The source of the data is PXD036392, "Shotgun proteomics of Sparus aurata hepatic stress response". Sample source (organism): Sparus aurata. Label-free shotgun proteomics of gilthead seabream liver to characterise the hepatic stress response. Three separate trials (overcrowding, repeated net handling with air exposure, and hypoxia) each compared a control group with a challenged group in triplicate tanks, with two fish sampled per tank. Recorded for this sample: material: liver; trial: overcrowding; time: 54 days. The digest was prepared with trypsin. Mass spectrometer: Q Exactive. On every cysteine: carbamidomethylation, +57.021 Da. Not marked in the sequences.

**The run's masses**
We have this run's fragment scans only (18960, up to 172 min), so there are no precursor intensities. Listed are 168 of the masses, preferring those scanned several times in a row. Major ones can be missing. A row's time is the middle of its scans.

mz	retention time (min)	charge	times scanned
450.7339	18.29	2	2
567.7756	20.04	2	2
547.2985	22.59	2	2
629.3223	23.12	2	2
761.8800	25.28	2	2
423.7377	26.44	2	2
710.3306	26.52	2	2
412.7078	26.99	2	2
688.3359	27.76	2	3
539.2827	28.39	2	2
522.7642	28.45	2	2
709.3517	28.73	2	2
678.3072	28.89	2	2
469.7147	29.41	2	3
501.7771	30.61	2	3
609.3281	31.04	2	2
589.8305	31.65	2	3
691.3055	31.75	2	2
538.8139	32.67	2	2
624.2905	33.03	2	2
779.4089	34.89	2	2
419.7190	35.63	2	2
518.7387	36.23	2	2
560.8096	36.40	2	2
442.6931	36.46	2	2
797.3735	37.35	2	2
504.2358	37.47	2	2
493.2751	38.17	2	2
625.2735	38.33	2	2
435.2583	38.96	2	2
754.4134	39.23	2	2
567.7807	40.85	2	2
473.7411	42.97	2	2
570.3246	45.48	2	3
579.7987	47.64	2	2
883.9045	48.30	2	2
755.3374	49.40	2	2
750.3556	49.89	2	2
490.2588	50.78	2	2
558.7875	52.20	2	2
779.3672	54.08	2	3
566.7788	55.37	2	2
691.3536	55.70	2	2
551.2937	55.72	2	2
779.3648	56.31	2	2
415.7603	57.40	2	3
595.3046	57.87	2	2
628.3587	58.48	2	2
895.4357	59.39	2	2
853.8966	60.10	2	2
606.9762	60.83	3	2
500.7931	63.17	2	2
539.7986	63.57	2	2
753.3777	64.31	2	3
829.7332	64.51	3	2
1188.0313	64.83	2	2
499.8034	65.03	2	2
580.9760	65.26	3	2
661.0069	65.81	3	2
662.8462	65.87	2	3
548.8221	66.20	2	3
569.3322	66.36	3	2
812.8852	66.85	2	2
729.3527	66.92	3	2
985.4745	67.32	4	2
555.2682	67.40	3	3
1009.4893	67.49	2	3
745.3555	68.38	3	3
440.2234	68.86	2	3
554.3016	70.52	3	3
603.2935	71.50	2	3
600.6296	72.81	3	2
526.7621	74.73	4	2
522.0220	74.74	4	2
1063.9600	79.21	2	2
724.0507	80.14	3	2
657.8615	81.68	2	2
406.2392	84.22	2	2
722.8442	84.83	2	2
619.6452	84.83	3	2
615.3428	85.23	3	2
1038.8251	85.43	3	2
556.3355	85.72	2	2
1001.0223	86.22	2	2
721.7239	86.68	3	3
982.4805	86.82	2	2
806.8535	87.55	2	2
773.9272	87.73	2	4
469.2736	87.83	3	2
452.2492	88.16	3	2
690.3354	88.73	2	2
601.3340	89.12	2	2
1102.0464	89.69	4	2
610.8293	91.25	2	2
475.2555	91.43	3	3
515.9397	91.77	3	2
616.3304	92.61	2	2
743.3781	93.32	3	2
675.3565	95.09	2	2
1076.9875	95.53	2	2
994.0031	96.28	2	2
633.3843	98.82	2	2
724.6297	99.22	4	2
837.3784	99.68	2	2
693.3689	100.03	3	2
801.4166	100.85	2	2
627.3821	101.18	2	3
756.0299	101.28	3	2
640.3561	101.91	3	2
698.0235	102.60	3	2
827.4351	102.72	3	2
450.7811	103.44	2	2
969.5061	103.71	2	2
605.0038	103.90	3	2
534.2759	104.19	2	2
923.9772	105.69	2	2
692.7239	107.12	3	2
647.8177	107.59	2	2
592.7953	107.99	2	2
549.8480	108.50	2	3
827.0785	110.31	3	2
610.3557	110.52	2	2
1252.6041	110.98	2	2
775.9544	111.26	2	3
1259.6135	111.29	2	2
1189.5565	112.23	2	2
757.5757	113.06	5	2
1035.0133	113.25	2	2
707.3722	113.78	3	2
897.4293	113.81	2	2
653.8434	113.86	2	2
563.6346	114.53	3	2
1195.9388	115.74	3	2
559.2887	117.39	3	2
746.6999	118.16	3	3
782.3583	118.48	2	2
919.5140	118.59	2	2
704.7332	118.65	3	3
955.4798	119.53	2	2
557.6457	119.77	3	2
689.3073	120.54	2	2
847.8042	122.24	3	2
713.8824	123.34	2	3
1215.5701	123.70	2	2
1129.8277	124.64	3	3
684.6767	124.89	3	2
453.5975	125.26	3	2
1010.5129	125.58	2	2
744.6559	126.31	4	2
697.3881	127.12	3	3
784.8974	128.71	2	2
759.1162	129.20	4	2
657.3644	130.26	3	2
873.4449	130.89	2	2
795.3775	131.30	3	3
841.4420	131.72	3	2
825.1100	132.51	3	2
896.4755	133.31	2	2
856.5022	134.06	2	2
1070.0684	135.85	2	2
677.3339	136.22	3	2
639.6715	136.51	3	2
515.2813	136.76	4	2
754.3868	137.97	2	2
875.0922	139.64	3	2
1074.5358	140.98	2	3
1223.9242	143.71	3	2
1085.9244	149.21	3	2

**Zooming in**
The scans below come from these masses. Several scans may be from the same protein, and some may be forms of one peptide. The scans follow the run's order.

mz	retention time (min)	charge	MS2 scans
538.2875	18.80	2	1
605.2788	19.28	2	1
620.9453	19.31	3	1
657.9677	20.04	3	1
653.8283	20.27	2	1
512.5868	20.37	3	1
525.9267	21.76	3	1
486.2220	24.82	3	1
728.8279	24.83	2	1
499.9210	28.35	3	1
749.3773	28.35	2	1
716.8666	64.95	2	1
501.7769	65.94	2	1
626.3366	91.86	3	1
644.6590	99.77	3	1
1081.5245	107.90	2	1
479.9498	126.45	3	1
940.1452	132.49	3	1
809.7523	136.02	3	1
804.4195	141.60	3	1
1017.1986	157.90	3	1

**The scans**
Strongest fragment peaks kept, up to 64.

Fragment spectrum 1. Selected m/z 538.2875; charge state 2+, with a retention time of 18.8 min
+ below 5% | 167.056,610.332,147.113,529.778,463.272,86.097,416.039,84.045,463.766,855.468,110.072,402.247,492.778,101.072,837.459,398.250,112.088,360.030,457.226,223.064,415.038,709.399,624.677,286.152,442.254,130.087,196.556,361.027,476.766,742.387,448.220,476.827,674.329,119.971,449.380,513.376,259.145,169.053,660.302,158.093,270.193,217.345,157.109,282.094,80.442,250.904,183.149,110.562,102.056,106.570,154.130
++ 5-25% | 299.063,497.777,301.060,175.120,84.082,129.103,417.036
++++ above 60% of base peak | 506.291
Suggested sequence: RLQM(ox)EVQR
Est. probability: 35%
Alternatives: anything else, 65%
Peak identities: 175.120: y1 +R, 402.247: y3 +VQ, 270.193: b2 +RL, 398.250: b3 +Q, 674.329: b5 +M(ox)E, 157.109: y1-H2O, 158.093: y1-NH3, 286.152: y2-NH3, 742.387: y6-CH4SO, 855.468: y7-CH4SO, 610.332: b5-CH4SO, 709.399: b6-CH4SO, 837.459: b7-CH4SO, 506.291: precursor-CH4SO++, 529.778: precursor-NH3++, 84.045: immonium E-H2O, 86.097: immonium L/I, 101.072: immonium Q, 102.056: immonium E, 112.088: immonium R-NH3

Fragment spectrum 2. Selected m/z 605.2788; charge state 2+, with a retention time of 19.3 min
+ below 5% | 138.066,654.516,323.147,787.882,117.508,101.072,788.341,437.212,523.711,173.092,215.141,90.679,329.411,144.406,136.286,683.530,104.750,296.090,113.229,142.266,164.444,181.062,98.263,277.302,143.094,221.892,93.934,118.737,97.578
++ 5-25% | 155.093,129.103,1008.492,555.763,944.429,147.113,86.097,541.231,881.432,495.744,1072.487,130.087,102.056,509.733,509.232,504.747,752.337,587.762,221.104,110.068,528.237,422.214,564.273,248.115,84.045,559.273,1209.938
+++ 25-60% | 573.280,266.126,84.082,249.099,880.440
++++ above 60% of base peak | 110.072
Suggested sequence: HAGM(ox)M(ox)ERAFK
Est. probability: 30%
Alternatives: anything else, 70%
Peak identities: 147.113: y1 +K, 944.429: y7, 1072.487: y9 +AG, 266.126: b3 +HAG, 129.103: y1-H2O, 130.087: y1-NH3, 880.440: y7-CH4SO, 1008.492: y9-CH4SO, 528.237: y9-NH3++, 248.115: b3-H2O, 523.711: b9-NH3++, 573.280: precursor-CH4SO++, 84.045: immonium E-H2O, 84.082: immonium K-NH3, 102.056: immonium E, 110.072: immonium H

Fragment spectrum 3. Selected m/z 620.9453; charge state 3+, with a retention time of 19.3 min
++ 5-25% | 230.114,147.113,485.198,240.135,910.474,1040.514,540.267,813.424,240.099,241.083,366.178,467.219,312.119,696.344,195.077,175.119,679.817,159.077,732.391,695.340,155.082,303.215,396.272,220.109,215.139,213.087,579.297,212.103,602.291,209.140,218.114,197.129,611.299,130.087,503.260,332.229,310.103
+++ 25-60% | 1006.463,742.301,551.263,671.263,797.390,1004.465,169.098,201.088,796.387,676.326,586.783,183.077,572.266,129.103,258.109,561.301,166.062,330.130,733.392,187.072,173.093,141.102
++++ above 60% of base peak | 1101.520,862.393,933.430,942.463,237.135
Suggested sequence: QESGTGEAPAAGEDEERK
Est. probability: 99%
Peak identities: 147.113: y1 +K, 303.215: y2 +R, 561.301: y4 +EE, 676.326: y5 +D, 862.393: y7 +GE, 933.430: y8 +A, 467.219: y8++, 1004.465: y9 +A, 1101.520: y10 +P, 551.263: y10++, 586.783: y11++ +A, 679.817: y13++ +GE, 258.109: b2 +QE, 129.103: y1-H2O, 130.087: y1-NH3, 240.099: b2-H2O, 241.083: b2-NH3, 485.198: b5-H2O, 671.263: b7-H2O, 742.301: b8-H2O, 230.114: a2, 141.102: int. AP-CO, 159.077: int. GT, 169.098: int. AP, 173.093: int. EA-CO, 183.077: int. EA-H2O, 187.072: int. GE, 201.088: int. EA, 240.135: int. APA

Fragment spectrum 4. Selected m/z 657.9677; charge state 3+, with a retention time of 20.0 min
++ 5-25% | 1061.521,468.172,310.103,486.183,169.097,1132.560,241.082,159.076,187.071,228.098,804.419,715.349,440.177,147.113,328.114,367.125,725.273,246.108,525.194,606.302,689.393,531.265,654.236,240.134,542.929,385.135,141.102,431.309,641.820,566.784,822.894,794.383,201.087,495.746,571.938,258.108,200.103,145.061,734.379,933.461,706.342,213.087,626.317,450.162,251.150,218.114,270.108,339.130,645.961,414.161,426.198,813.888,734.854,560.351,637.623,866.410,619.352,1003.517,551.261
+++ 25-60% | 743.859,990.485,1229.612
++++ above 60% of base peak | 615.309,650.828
Suggested sequence: (pyro)-QESGTGEAPAAGEDEERKK
Est. probability: 99%
Peak identities: 147.113: y1 +K, 431.309: y3 +RK, 560.351: y4 +E, 689.393: y5 +E, 804.419: y6 +D, 933.461: y7 +E, 990.485: y8 +G, 495.746: y8++, 1061.521: y9 +A, 531.265: y9++, 1132.560: y10 +A, 566.784: y10++, 1229.612: y11 +P, 615.309: y11++, 650.828: y12++ +A, 715.349: y13++ +E, 743.859: y14++ +G, 794.383: y15++ +T, 822.894: y16++ +G, 866.410: y17++ +S, 241.082: b2 +(pyro)-QE, 328.114: b3 +S, 385.135: b4 +G, 486.183: b5 +T, 606.302: y11-H2O++, 641.820: y12-H2O++, 706.342: y13-H2O++, 734.854: y14-H2O++, 813.888: y16-H2O++, 310.103: b3-H2O, 367.125: b4-H2O, 468.172: b5-H2O, 525.194: b6-H2O, 654.236: b7-H2O, 725.273: b8-H2O, 213.087: a2, 141.102: int. AP-CO, 145.061: int. SG, 159.076: int. GT, 169.097: int. AP, 187.071: int. GE, 200.103: int. AAG, 201.087: int. EA, 228.098: int. SGT-H2O, 240.134: int. APA, 246.108: int. SGT, 258.108: int. GEA, 426.198: int. PAAGE

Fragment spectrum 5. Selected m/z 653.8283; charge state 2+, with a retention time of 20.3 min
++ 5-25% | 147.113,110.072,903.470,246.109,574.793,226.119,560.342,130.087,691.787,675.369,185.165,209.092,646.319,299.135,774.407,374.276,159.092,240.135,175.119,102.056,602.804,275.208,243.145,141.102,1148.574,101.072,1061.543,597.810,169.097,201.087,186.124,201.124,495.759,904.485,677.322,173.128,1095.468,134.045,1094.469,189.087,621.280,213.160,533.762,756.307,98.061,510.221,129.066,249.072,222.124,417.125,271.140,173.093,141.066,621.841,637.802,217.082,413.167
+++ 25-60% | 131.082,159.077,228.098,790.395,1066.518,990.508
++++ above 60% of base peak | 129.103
Suggested sequence: SASASLDDGEVKK
Est. probability: 99%
Peak identities: 147.113: y1 +K, 275.208: y2 +K, 374.276: y3 +V, 560.342: y5 +GE, 675.369: y6 +D, 790.395: y7 +D, 903.470: y8 +L, 990.508: y9 +S, 495.759: y9++, 1061.543: y10 +A, 1148.574: y11 +S, 574.793: y11++, 159.077: b2 +SA, 246.109: b3 +S, 129.103: y1-H2O, 130.087: y1-NH3, 141.066: b2-H2O, 228.098: b3-H2O, 299.135: b4-H2O, 131.082: a2, 173.128: int. SL-CO, 201.124: int. SL, 417.125: int. DDGE, 102.056: immonium E

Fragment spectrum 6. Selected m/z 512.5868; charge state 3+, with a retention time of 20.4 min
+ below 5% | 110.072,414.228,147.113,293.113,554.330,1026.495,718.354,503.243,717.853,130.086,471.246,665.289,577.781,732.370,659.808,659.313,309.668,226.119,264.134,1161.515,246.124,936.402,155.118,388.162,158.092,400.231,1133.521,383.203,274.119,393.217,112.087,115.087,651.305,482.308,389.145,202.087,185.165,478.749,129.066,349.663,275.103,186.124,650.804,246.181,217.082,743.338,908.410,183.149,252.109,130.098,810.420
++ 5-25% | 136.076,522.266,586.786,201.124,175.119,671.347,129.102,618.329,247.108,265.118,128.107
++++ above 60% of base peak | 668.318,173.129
Suggested sequence: TVYESERPSSPQR
Est. probability: 99%
Peak identities: 175.119: y1 +R, 400.231: y3 +PQ, 671.347: y6 +PSS, 414.228: y7++ +R, 478.749: y8++ +E, 522.266: y9++ +S, 586.786: y10++ +E, 668.318: y11++ +Y, 717.853: y12++ +V, 201.124: b2 +TV, 158.092: y1-NH3, 383.203: y3-NH3, 810.420: y7-NH3, 1026.495: y9-NH3, 577.781: y10-H2O++, 659.313: y11-H2O++, 659.808: y11-NH3++, 173.129: a2, 217.082: int. ES, 226.119: int. PQ, 265.118: int. YE-CO, 275.103: int. YE-H2O, 293.113: int. YE, 112.087: immonium R-NH3, 136.076: immonium Y, 718.354: y12++ 13C

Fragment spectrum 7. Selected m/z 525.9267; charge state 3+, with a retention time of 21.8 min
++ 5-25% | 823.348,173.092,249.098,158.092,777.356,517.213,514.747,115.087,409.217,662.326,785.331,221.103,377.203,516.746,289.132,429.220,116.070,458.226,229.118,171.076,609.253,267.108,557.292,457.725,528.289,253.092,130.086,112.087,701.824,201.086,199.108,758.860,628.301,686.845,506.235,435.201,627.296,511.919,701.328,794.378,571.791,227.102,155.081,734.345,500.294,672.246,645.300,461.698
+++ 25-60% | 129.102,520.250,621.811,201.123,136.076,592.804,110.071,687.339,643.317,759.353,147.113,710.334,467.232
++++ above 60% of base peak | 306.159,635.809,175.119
Suggested sequence: RGTNVDRDNLEMR
Est. probability: 99%
Peak identities: 175.119: y1 +R, 306.159: y2 +M, 435.201: y3 +E, 662.326: y5 +NL, 777.356: y6 +D, 467.232: y7++ +R, 710.334: y12++, 158.092: b3++ +RGT, 429.220: b4 +N, 528.289: b5 +V, 643.317: b6 +D, 457.725: b8++ +RD, 514.747: b9++ +N, 635.809: b11++ +LE, 701.328: b12++ +M, 289.132: y2-NH3, 645.300: y5-NH3, 458.226: y7-H2O++, 701.824: y12-NH3++, 506.235: b9-NH3++, 627.296: b11-NH3++, 500.294: a5, 520.250: precursor-NH3+++, 112.087: immonium R-NH3

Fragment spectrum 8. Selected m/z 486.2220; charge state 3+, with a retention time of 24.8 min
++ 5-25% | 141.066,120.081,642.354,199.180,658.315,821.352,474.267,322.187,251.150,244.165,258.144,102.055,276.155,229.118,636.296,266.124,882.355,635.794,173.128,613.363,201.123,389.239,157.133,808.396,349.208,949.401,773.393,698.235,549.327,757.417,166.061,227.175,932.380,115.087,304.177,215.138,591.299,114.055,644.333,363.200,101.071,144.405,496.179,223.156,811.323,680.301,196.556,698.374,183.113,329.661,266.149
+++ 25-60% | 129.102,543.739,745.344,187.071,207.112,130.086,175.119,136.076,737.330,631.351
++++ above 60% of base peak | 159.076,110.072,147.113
Suggested sequence: DAALHQDDSDLEK
Est. probability: 99%
Peak identities: 147.113: y1 +K, 276.155: y2 +E, 389.239: y3 +L, 591.299: y5 +SD, 821.352: y7 +DD, 543.739: y9++ +HQ, 635.794: y11++ +AL, 187.071: b2 +DA, 129.102: y1-H2O, 130.086: y1-NH3, 258.144: y2-H2O, 932.380: y8-NH3, 159.076: a2, 322.187: int. ALH, 496.179: int. HQDD, 101.071: immonium Q, 102.055: immonium E, 110.072: immonium H, 636.296: y11++ 13C

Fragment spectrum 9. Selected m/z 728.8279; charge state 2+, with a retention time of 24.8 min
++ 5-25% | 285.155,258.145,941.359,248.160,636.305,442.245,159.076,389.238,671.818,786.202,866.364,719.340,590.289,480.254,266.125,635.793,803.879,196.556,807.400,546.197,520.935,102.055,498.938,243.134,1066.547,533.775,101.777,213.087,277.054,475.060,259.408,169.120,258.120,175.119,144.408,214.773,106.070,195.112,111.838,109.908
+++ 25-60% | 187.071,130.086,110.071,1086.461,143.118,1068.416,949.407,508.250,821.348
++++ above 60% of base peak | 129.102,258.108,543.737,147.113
Same neutral mass as scan 8, in a different charge state and at about the same time. Shared peaks include scan 8's b2, y1, y3, y7, y9++ and y11++.
Suggested sequence: DAALHQDDSDLEK
Est. probability: 99%
Peak identities: 147.113: y1 +K, 389.238: y3 +LE, 821.348: y7, 949.407: y8 +Q, 1086.461: y9 +H, 543.737: y9++, 635.793: y11++ +AL, 187.071: b2 +DA, 258.108: b3 +A, 508.250: b5 +LH, 636.305: b6 +Q, 866.364: b8 +DD, 1068.416: b10 +SD, 129.102: y1-H2O, 130.086: y1-NH3, 258.145: y2-H2O, 159.076: a2, 480.254: a5, 243.134: int. LE, 266.125: int. HQ, 102.055: immonium E, 110.071: immonium H

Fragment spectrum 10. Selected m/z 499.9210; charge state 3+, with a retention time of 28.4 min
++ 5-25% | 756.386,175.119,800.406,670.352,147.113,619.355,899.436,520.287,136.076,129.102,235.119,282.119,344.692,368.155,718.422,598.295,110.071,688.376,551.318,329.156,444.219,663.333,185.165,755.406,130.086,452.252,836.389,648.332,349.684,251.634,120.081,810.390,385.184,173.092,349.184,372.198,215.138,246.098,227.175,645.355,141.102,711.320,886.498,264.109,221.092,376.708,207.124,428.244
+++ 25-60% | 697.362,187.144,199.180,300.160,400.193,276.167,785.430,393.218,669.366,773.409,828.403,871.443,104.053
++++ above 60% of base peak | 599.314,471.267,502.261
Suggested sequence: ATDRPGVMAPPETR
Est. probability: 99%
Peak identities: 175.119: y1 +R, 276.167: y2 +T, 502.261: y4 +PE, 251.634: y4++, 599.314: y5 +P, 300.160: y5++, 670.352: y6 +A, 663.333: y12++, 173.092: b2 +AT, 444.219: b4 +DR, 598.295: b6 +PG, 697.362: b7 +V, 349.184: b7++, 828.403: b8 +M, 899.436: b9 +A, 810.390: b8-H2O, 669.366: a7, 800.406: a8, 871.443: a9, 104.053: immonium M

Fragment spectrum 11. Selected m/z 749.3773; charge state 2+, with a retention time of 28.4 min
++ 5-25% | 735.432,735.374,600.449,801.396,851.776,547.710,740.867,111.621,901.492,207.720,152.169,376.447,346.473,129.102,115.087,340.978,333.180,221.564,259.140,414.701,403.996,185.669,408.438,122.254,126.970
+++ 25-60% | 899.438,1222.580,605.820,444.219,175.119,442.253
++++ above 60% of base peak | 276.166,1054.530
Same neutral mass as scan 10, at another charge and at about the same time. The peaks in common include scan 10's b4, b9, y1 and y2.
Suggested sequence: ATDRPGVMAPPETR
Est. probability: 99%
Peak identities: 175.119: y1 +R, 276.166: y2 +T, 801.396: y7, 1054.530: y10 +PGV, 605.820: y11++ +R, 444.219: b4, 414.701: b8++, 899.438: b9 +A, 1222.580: b12 +PPE, 259.140: y2-NH3, 740.867: precursor-NH3++

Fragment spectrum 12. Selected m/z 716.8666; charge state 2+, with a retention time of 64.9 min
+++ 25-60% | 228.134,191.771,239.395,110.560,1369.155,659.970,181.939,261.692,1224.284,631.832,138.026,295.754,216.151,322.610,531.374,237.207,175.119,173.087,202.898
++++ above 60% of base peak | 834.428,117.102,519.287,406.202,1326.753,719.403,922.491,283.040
Suggested sequence: VQEEIDTVIGSSR
Est. probability: 99%
Peak identities: 175.119: y1 +R, 406.202: y4 +GSS, 519.287: y5 +I, 719.403: y7 +TV, 834.428: y8 +D, 228.134: b2 +VQ

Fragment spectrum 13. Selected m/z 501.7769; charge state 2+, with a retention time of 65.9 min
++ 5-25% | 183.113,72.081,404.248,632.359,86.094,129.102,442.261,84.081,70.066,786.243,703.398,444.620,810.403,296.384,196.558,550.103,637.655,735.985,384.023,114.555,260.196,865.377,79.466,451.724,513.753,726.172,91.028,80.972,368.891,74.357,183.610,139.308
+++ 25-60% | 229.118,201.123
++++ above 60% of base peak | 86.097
Suggested sequence: LDAADLGSIK
Est. probability: 99%
Peak identities: 260.196: y2 +IK, 404.248: y4 +GS, 632.359: y6 +DL, 703.398: y7 +A, 229.118: b2 +LD, 129.102: y1-H2O, 201.123: a2, 84.081: immonium K-NH3, 86.097: immonium L/I

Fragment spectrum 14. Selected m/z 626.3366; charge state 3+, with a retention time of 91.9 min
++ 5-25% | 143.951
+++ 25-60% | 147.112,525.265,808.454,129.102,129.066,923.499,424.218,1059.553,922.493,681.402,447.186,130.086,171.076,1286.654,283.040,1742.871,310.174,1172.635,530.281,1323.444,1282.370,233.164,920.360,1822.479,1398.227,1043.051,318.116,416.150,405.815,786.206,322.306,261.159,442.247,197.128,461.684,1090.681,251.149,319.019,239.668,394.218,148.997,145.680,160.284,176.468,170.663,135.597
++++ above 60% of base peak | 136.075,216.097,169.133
Suggested sequence: no peptide assigned

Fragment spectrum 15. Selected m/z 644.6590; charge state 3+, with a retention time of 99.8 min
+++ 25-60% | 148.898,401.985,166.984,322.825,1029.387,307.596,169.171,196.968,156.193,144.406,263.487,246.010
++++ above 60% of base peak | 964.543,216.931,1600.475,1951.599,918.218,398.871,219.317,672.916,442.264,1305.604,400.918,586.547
Suggested sequence: unassigned

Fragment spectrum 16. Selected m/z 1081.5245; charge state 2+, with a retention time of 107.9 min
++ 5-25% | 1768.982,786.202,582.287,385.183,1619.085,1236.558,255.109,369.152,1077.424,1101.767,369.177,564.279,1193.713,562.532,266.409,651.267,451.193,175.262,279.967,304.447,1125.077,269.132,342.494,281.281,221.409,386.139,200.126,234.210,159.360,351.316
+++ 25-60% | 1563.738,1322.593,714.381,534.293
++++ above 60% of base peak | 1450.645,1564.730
Suggested sequence: VNGNTILGASGDYADYQYLK
Est. probability: 90%
Peak identities: 714.381: y5, 1322.593: y11, 1450.645: y13 +GA, 1563.738: y14 +L, 385.183: b4, 534.293: y4-NH3, 582.287: b6-NH3, 1564.730: y14 13C

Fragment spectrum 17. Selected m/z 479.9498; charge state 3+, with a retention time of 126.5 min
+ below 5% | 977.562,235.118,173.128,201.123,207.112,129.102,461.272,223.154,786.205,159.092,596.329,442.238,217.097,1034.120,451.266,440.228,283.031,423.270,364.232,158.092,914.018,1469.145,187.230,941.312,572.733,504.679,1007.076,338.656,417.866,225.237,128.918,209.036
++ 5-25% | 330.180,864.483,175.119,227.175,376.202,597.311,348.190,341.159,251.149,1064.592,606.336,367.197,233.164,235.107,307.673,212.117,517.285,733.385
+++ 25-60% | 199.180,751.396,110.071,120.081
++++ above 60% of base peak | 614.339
Suggested sequence: ILFSLLHPGWVR
Est. probability: 99%
Peak identities: 175.119: y1 +R, 517.285: y4 +GWV, 614.339: y5 +P, 307.673: y5++, 751.396: y6 +H, 376.202: y6++, 864.483: y7 +L, 977.562: y8 +L, 1064.592: y9 +S, 606.336: y10++ +F, 227.175: b2 +IL, 461.272: b4 +FS, 158.092: y1-NH3, 597.311: y5-NH3, 199.180: a2, 173.128: int. SL-CO, 201.123: int. SL, 207.112: int. FS-CO, 217.097: int. FS-H2O, 223.154: int. LH-CO, 235.107: int. FS, 235.118: int. HP, 251.149: int. LH, 330.180: int. LFS-H2O, 341.159: int. PGW, 348.190: int. LFS, 364.232: int. LLH, 440.228: int. PGWV, 451.266: int. SLLH, 110.071: immonium H, 120.081: immonium F, 159.092: immonium W

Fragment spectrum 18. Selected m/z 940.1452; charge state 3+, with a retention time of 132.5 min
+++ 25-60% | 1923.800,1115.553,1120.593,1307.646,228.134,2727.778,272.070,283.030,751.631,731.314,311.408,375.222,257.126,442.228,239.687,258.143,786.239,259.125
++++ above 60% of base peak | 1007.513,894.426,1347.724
Suggested sequence: QCSQQVGAQVGTGGLNLLINNAGYLDK
Est. probability: 60%
Alternatives: anything else, 40%
Peak identities: 375.222: y3 +LDK, 894.426: y8, 1007.513: y9 +I, 1120.593: y10 +L, 1347.724: y12 +NL, 731.314: b6, 272.070: b2-NH3, 228.134: int. QV, 257.126: int. QQ, 258.143: int. VGT

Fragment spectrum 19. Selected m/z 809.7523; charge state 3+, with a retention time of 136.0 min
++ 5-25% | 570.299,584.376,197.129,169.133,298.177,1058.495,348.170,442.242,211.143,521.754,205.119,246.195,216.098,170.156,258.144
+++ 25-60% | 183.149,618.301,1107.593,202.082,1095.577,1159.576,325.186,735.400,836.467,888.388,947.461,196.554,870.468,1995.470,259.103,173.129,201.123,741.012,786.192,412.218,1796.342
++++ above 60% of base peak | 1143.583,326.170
Suggested sequence: NSGM(ox)PSGAVAVAILPVTLDTPMNR
Est. probability: 90%
Peak identities: 618.301: y5, 947.461: y8 +TLD, 1143.583: y10 +PV, 202.082: b2 +NS, 259.103: b3 +G, 888.388: b10, 1058.495: b12 +VA, 216.098: int. SGA, 298.177: int. PVT, 412.218: int. PSGAV

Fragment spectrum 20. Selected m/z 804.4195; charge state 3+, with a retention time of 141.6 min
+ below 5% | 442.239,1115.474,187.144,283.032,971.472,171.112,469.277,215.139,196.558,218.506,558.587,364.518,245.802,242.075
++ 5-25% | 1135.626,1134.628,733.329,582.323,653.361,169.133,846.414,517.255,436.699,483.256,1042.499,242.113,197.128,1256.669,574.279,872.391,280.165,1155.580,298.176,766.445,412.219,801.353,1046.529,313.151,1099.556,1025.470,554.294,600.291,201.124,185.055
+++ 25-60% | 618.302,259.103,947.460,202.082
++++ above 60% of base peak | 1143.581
Against scan 19, the neutral mass is about 16.00 Da lighter. Recurring here: that scan's b2, b3, y5, y8 and y10. Shifted by that mass: that scan's b10 to 872.391, b12 to 1042.499.
Suggested sequence: NSGMPSGAVAVAILPVTLDTPMNR
Est. probability: 99%
Peak identities: 517.255: y4, 618.302: y5 +T, 733.329: y6 +D, 846.414: y7 +L, 947.460: y8 +T, 1046.529: y9 +V, 1143.581: y10 +P, 1256.669: y11 +L, 202.082: b2 +NS, 259.103: b3 +G, 801.353: b9, 872.391: b10 +A, 1042.499: b12 +VA, 1155.580: b13 +I, 600.291: y5-H2O, 185.055: b2-NH3, 242.075: b3-NH3, 1025.470: b12-NH3, 169.133: int. PV-CO, 171.112: int. AV, 187.144: int. TL-CO, 197.128: int. PV, 201.124: int. VT, 215.139: int. TL, 242.113: int. PSG, 280.165: int. PVT-H2O, 298.176: int. PVT, 313.151: int. PSGA, 412.219: int. PSGAV, 483.256: int. PSGAVA

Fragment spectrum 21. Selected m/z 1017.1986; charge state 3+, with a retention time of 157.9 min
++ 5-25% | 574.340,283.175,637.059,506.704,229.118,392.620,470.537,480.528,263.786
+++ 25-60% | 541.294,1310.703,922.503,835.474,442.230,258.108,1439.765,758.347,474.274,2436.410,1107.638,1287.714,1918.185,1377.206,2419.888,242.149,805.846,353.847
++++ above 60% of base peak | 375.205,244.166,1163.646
Suggested sequence: GLVDGVTEADLVEALQEFGAISYVVVMPK
Est. probability: 90%
Peak identities: 244.166: y2 +PK, 375.205: y3 +M, 474.274: y4 +V, 835.474: y7 +YVV, 922.503: y8 +S, 1163.646: y11 +GAI, 1310.703: y12 +F, 1439.765: y13 +E, 442.230: b5, 541.294: b6 +V, 229.118: int. DL, 242.149: int. LQ, 258.108: int. QE

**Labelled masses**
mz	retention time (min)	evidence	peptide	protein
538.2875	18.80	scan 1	RLQM(ox)EVQR (only a guess)	VAPB, if the peptide is right
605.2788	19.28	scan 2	HAGM(ox)M(ox)ERAFK (only a guess)	CAP1, if the peptide is right
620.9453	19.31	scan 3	QESGTGEAPAAGEDEERK	DENR
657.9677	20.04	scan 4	(pyro)-QESGTGEAPAAGEDEERKK	DENR
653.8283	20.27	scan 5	SASASLDDGEVKK	VAPB
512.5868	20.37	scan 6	TVYESERPSSPQR	DBNL
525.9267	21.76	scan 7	RGTNVDRDNLEMR	CASP6
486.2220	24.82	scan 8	DAALHQDDSDLEK	DYNC1I2
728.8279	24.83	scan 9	DAALHQDDSDLEK	DYNC1I2
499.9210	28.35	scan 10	ATDRPGVMAPPETR	Alcohol dehydrogenase 1-like (A0A671WYC0)
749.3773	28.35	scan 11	ATDRPGVMAPPETR	Alcohol dehydrogenase 1-like (A0A671WYC0)
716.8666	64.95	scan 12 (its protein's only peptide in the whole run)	VQEEIDTVIGSSR	Cytochrome P450 2J6-like (A0A671VYG7) (rests on one peptide)
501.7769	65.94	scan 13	LDAADLGSIK	C-factor-like (A0A671YWJ9)
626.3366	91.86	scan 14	not assigned	-
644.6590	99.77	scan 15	not assigned	-
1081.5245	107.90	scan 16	VNGNTILGASGDYADYQYLK	Proteasome subunit beta type-4 (A0A024CHG3)
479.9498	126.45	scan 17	ILFSLLHPGWVR	C-factor-like (A0A671YWJ9)
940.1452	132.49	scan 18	QCSQQVGAQVGTGGLNLLINNAGYLDK (uncertain)	C-factor-like (A0A671YWJ9), if the peptide is right
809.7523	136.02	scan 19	NSGM(ox)PSGAVAVAILPVTLDTPMNR	QDPR
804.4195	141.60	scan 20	NSGMPSGAVAVAILPVTLDTPMNR	QDPR
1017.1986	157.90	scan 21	GLVDGVTEADLVEALQEFGAISYVVVMPK	HNRNPL

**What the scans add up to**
- Scans 3 and 4: 2 peptides of Density-regulated protein (DENR, A0A671UNI0). These scans cover residues 72-90 of its 190 residues.
- Scans 13 and 17: 2 peptides of C-factor-like (LOC115575889, A0A671YWJ9). These scans cover residues 65-74 and 201-212 of its 256 residues. Scan 18 may belong here too.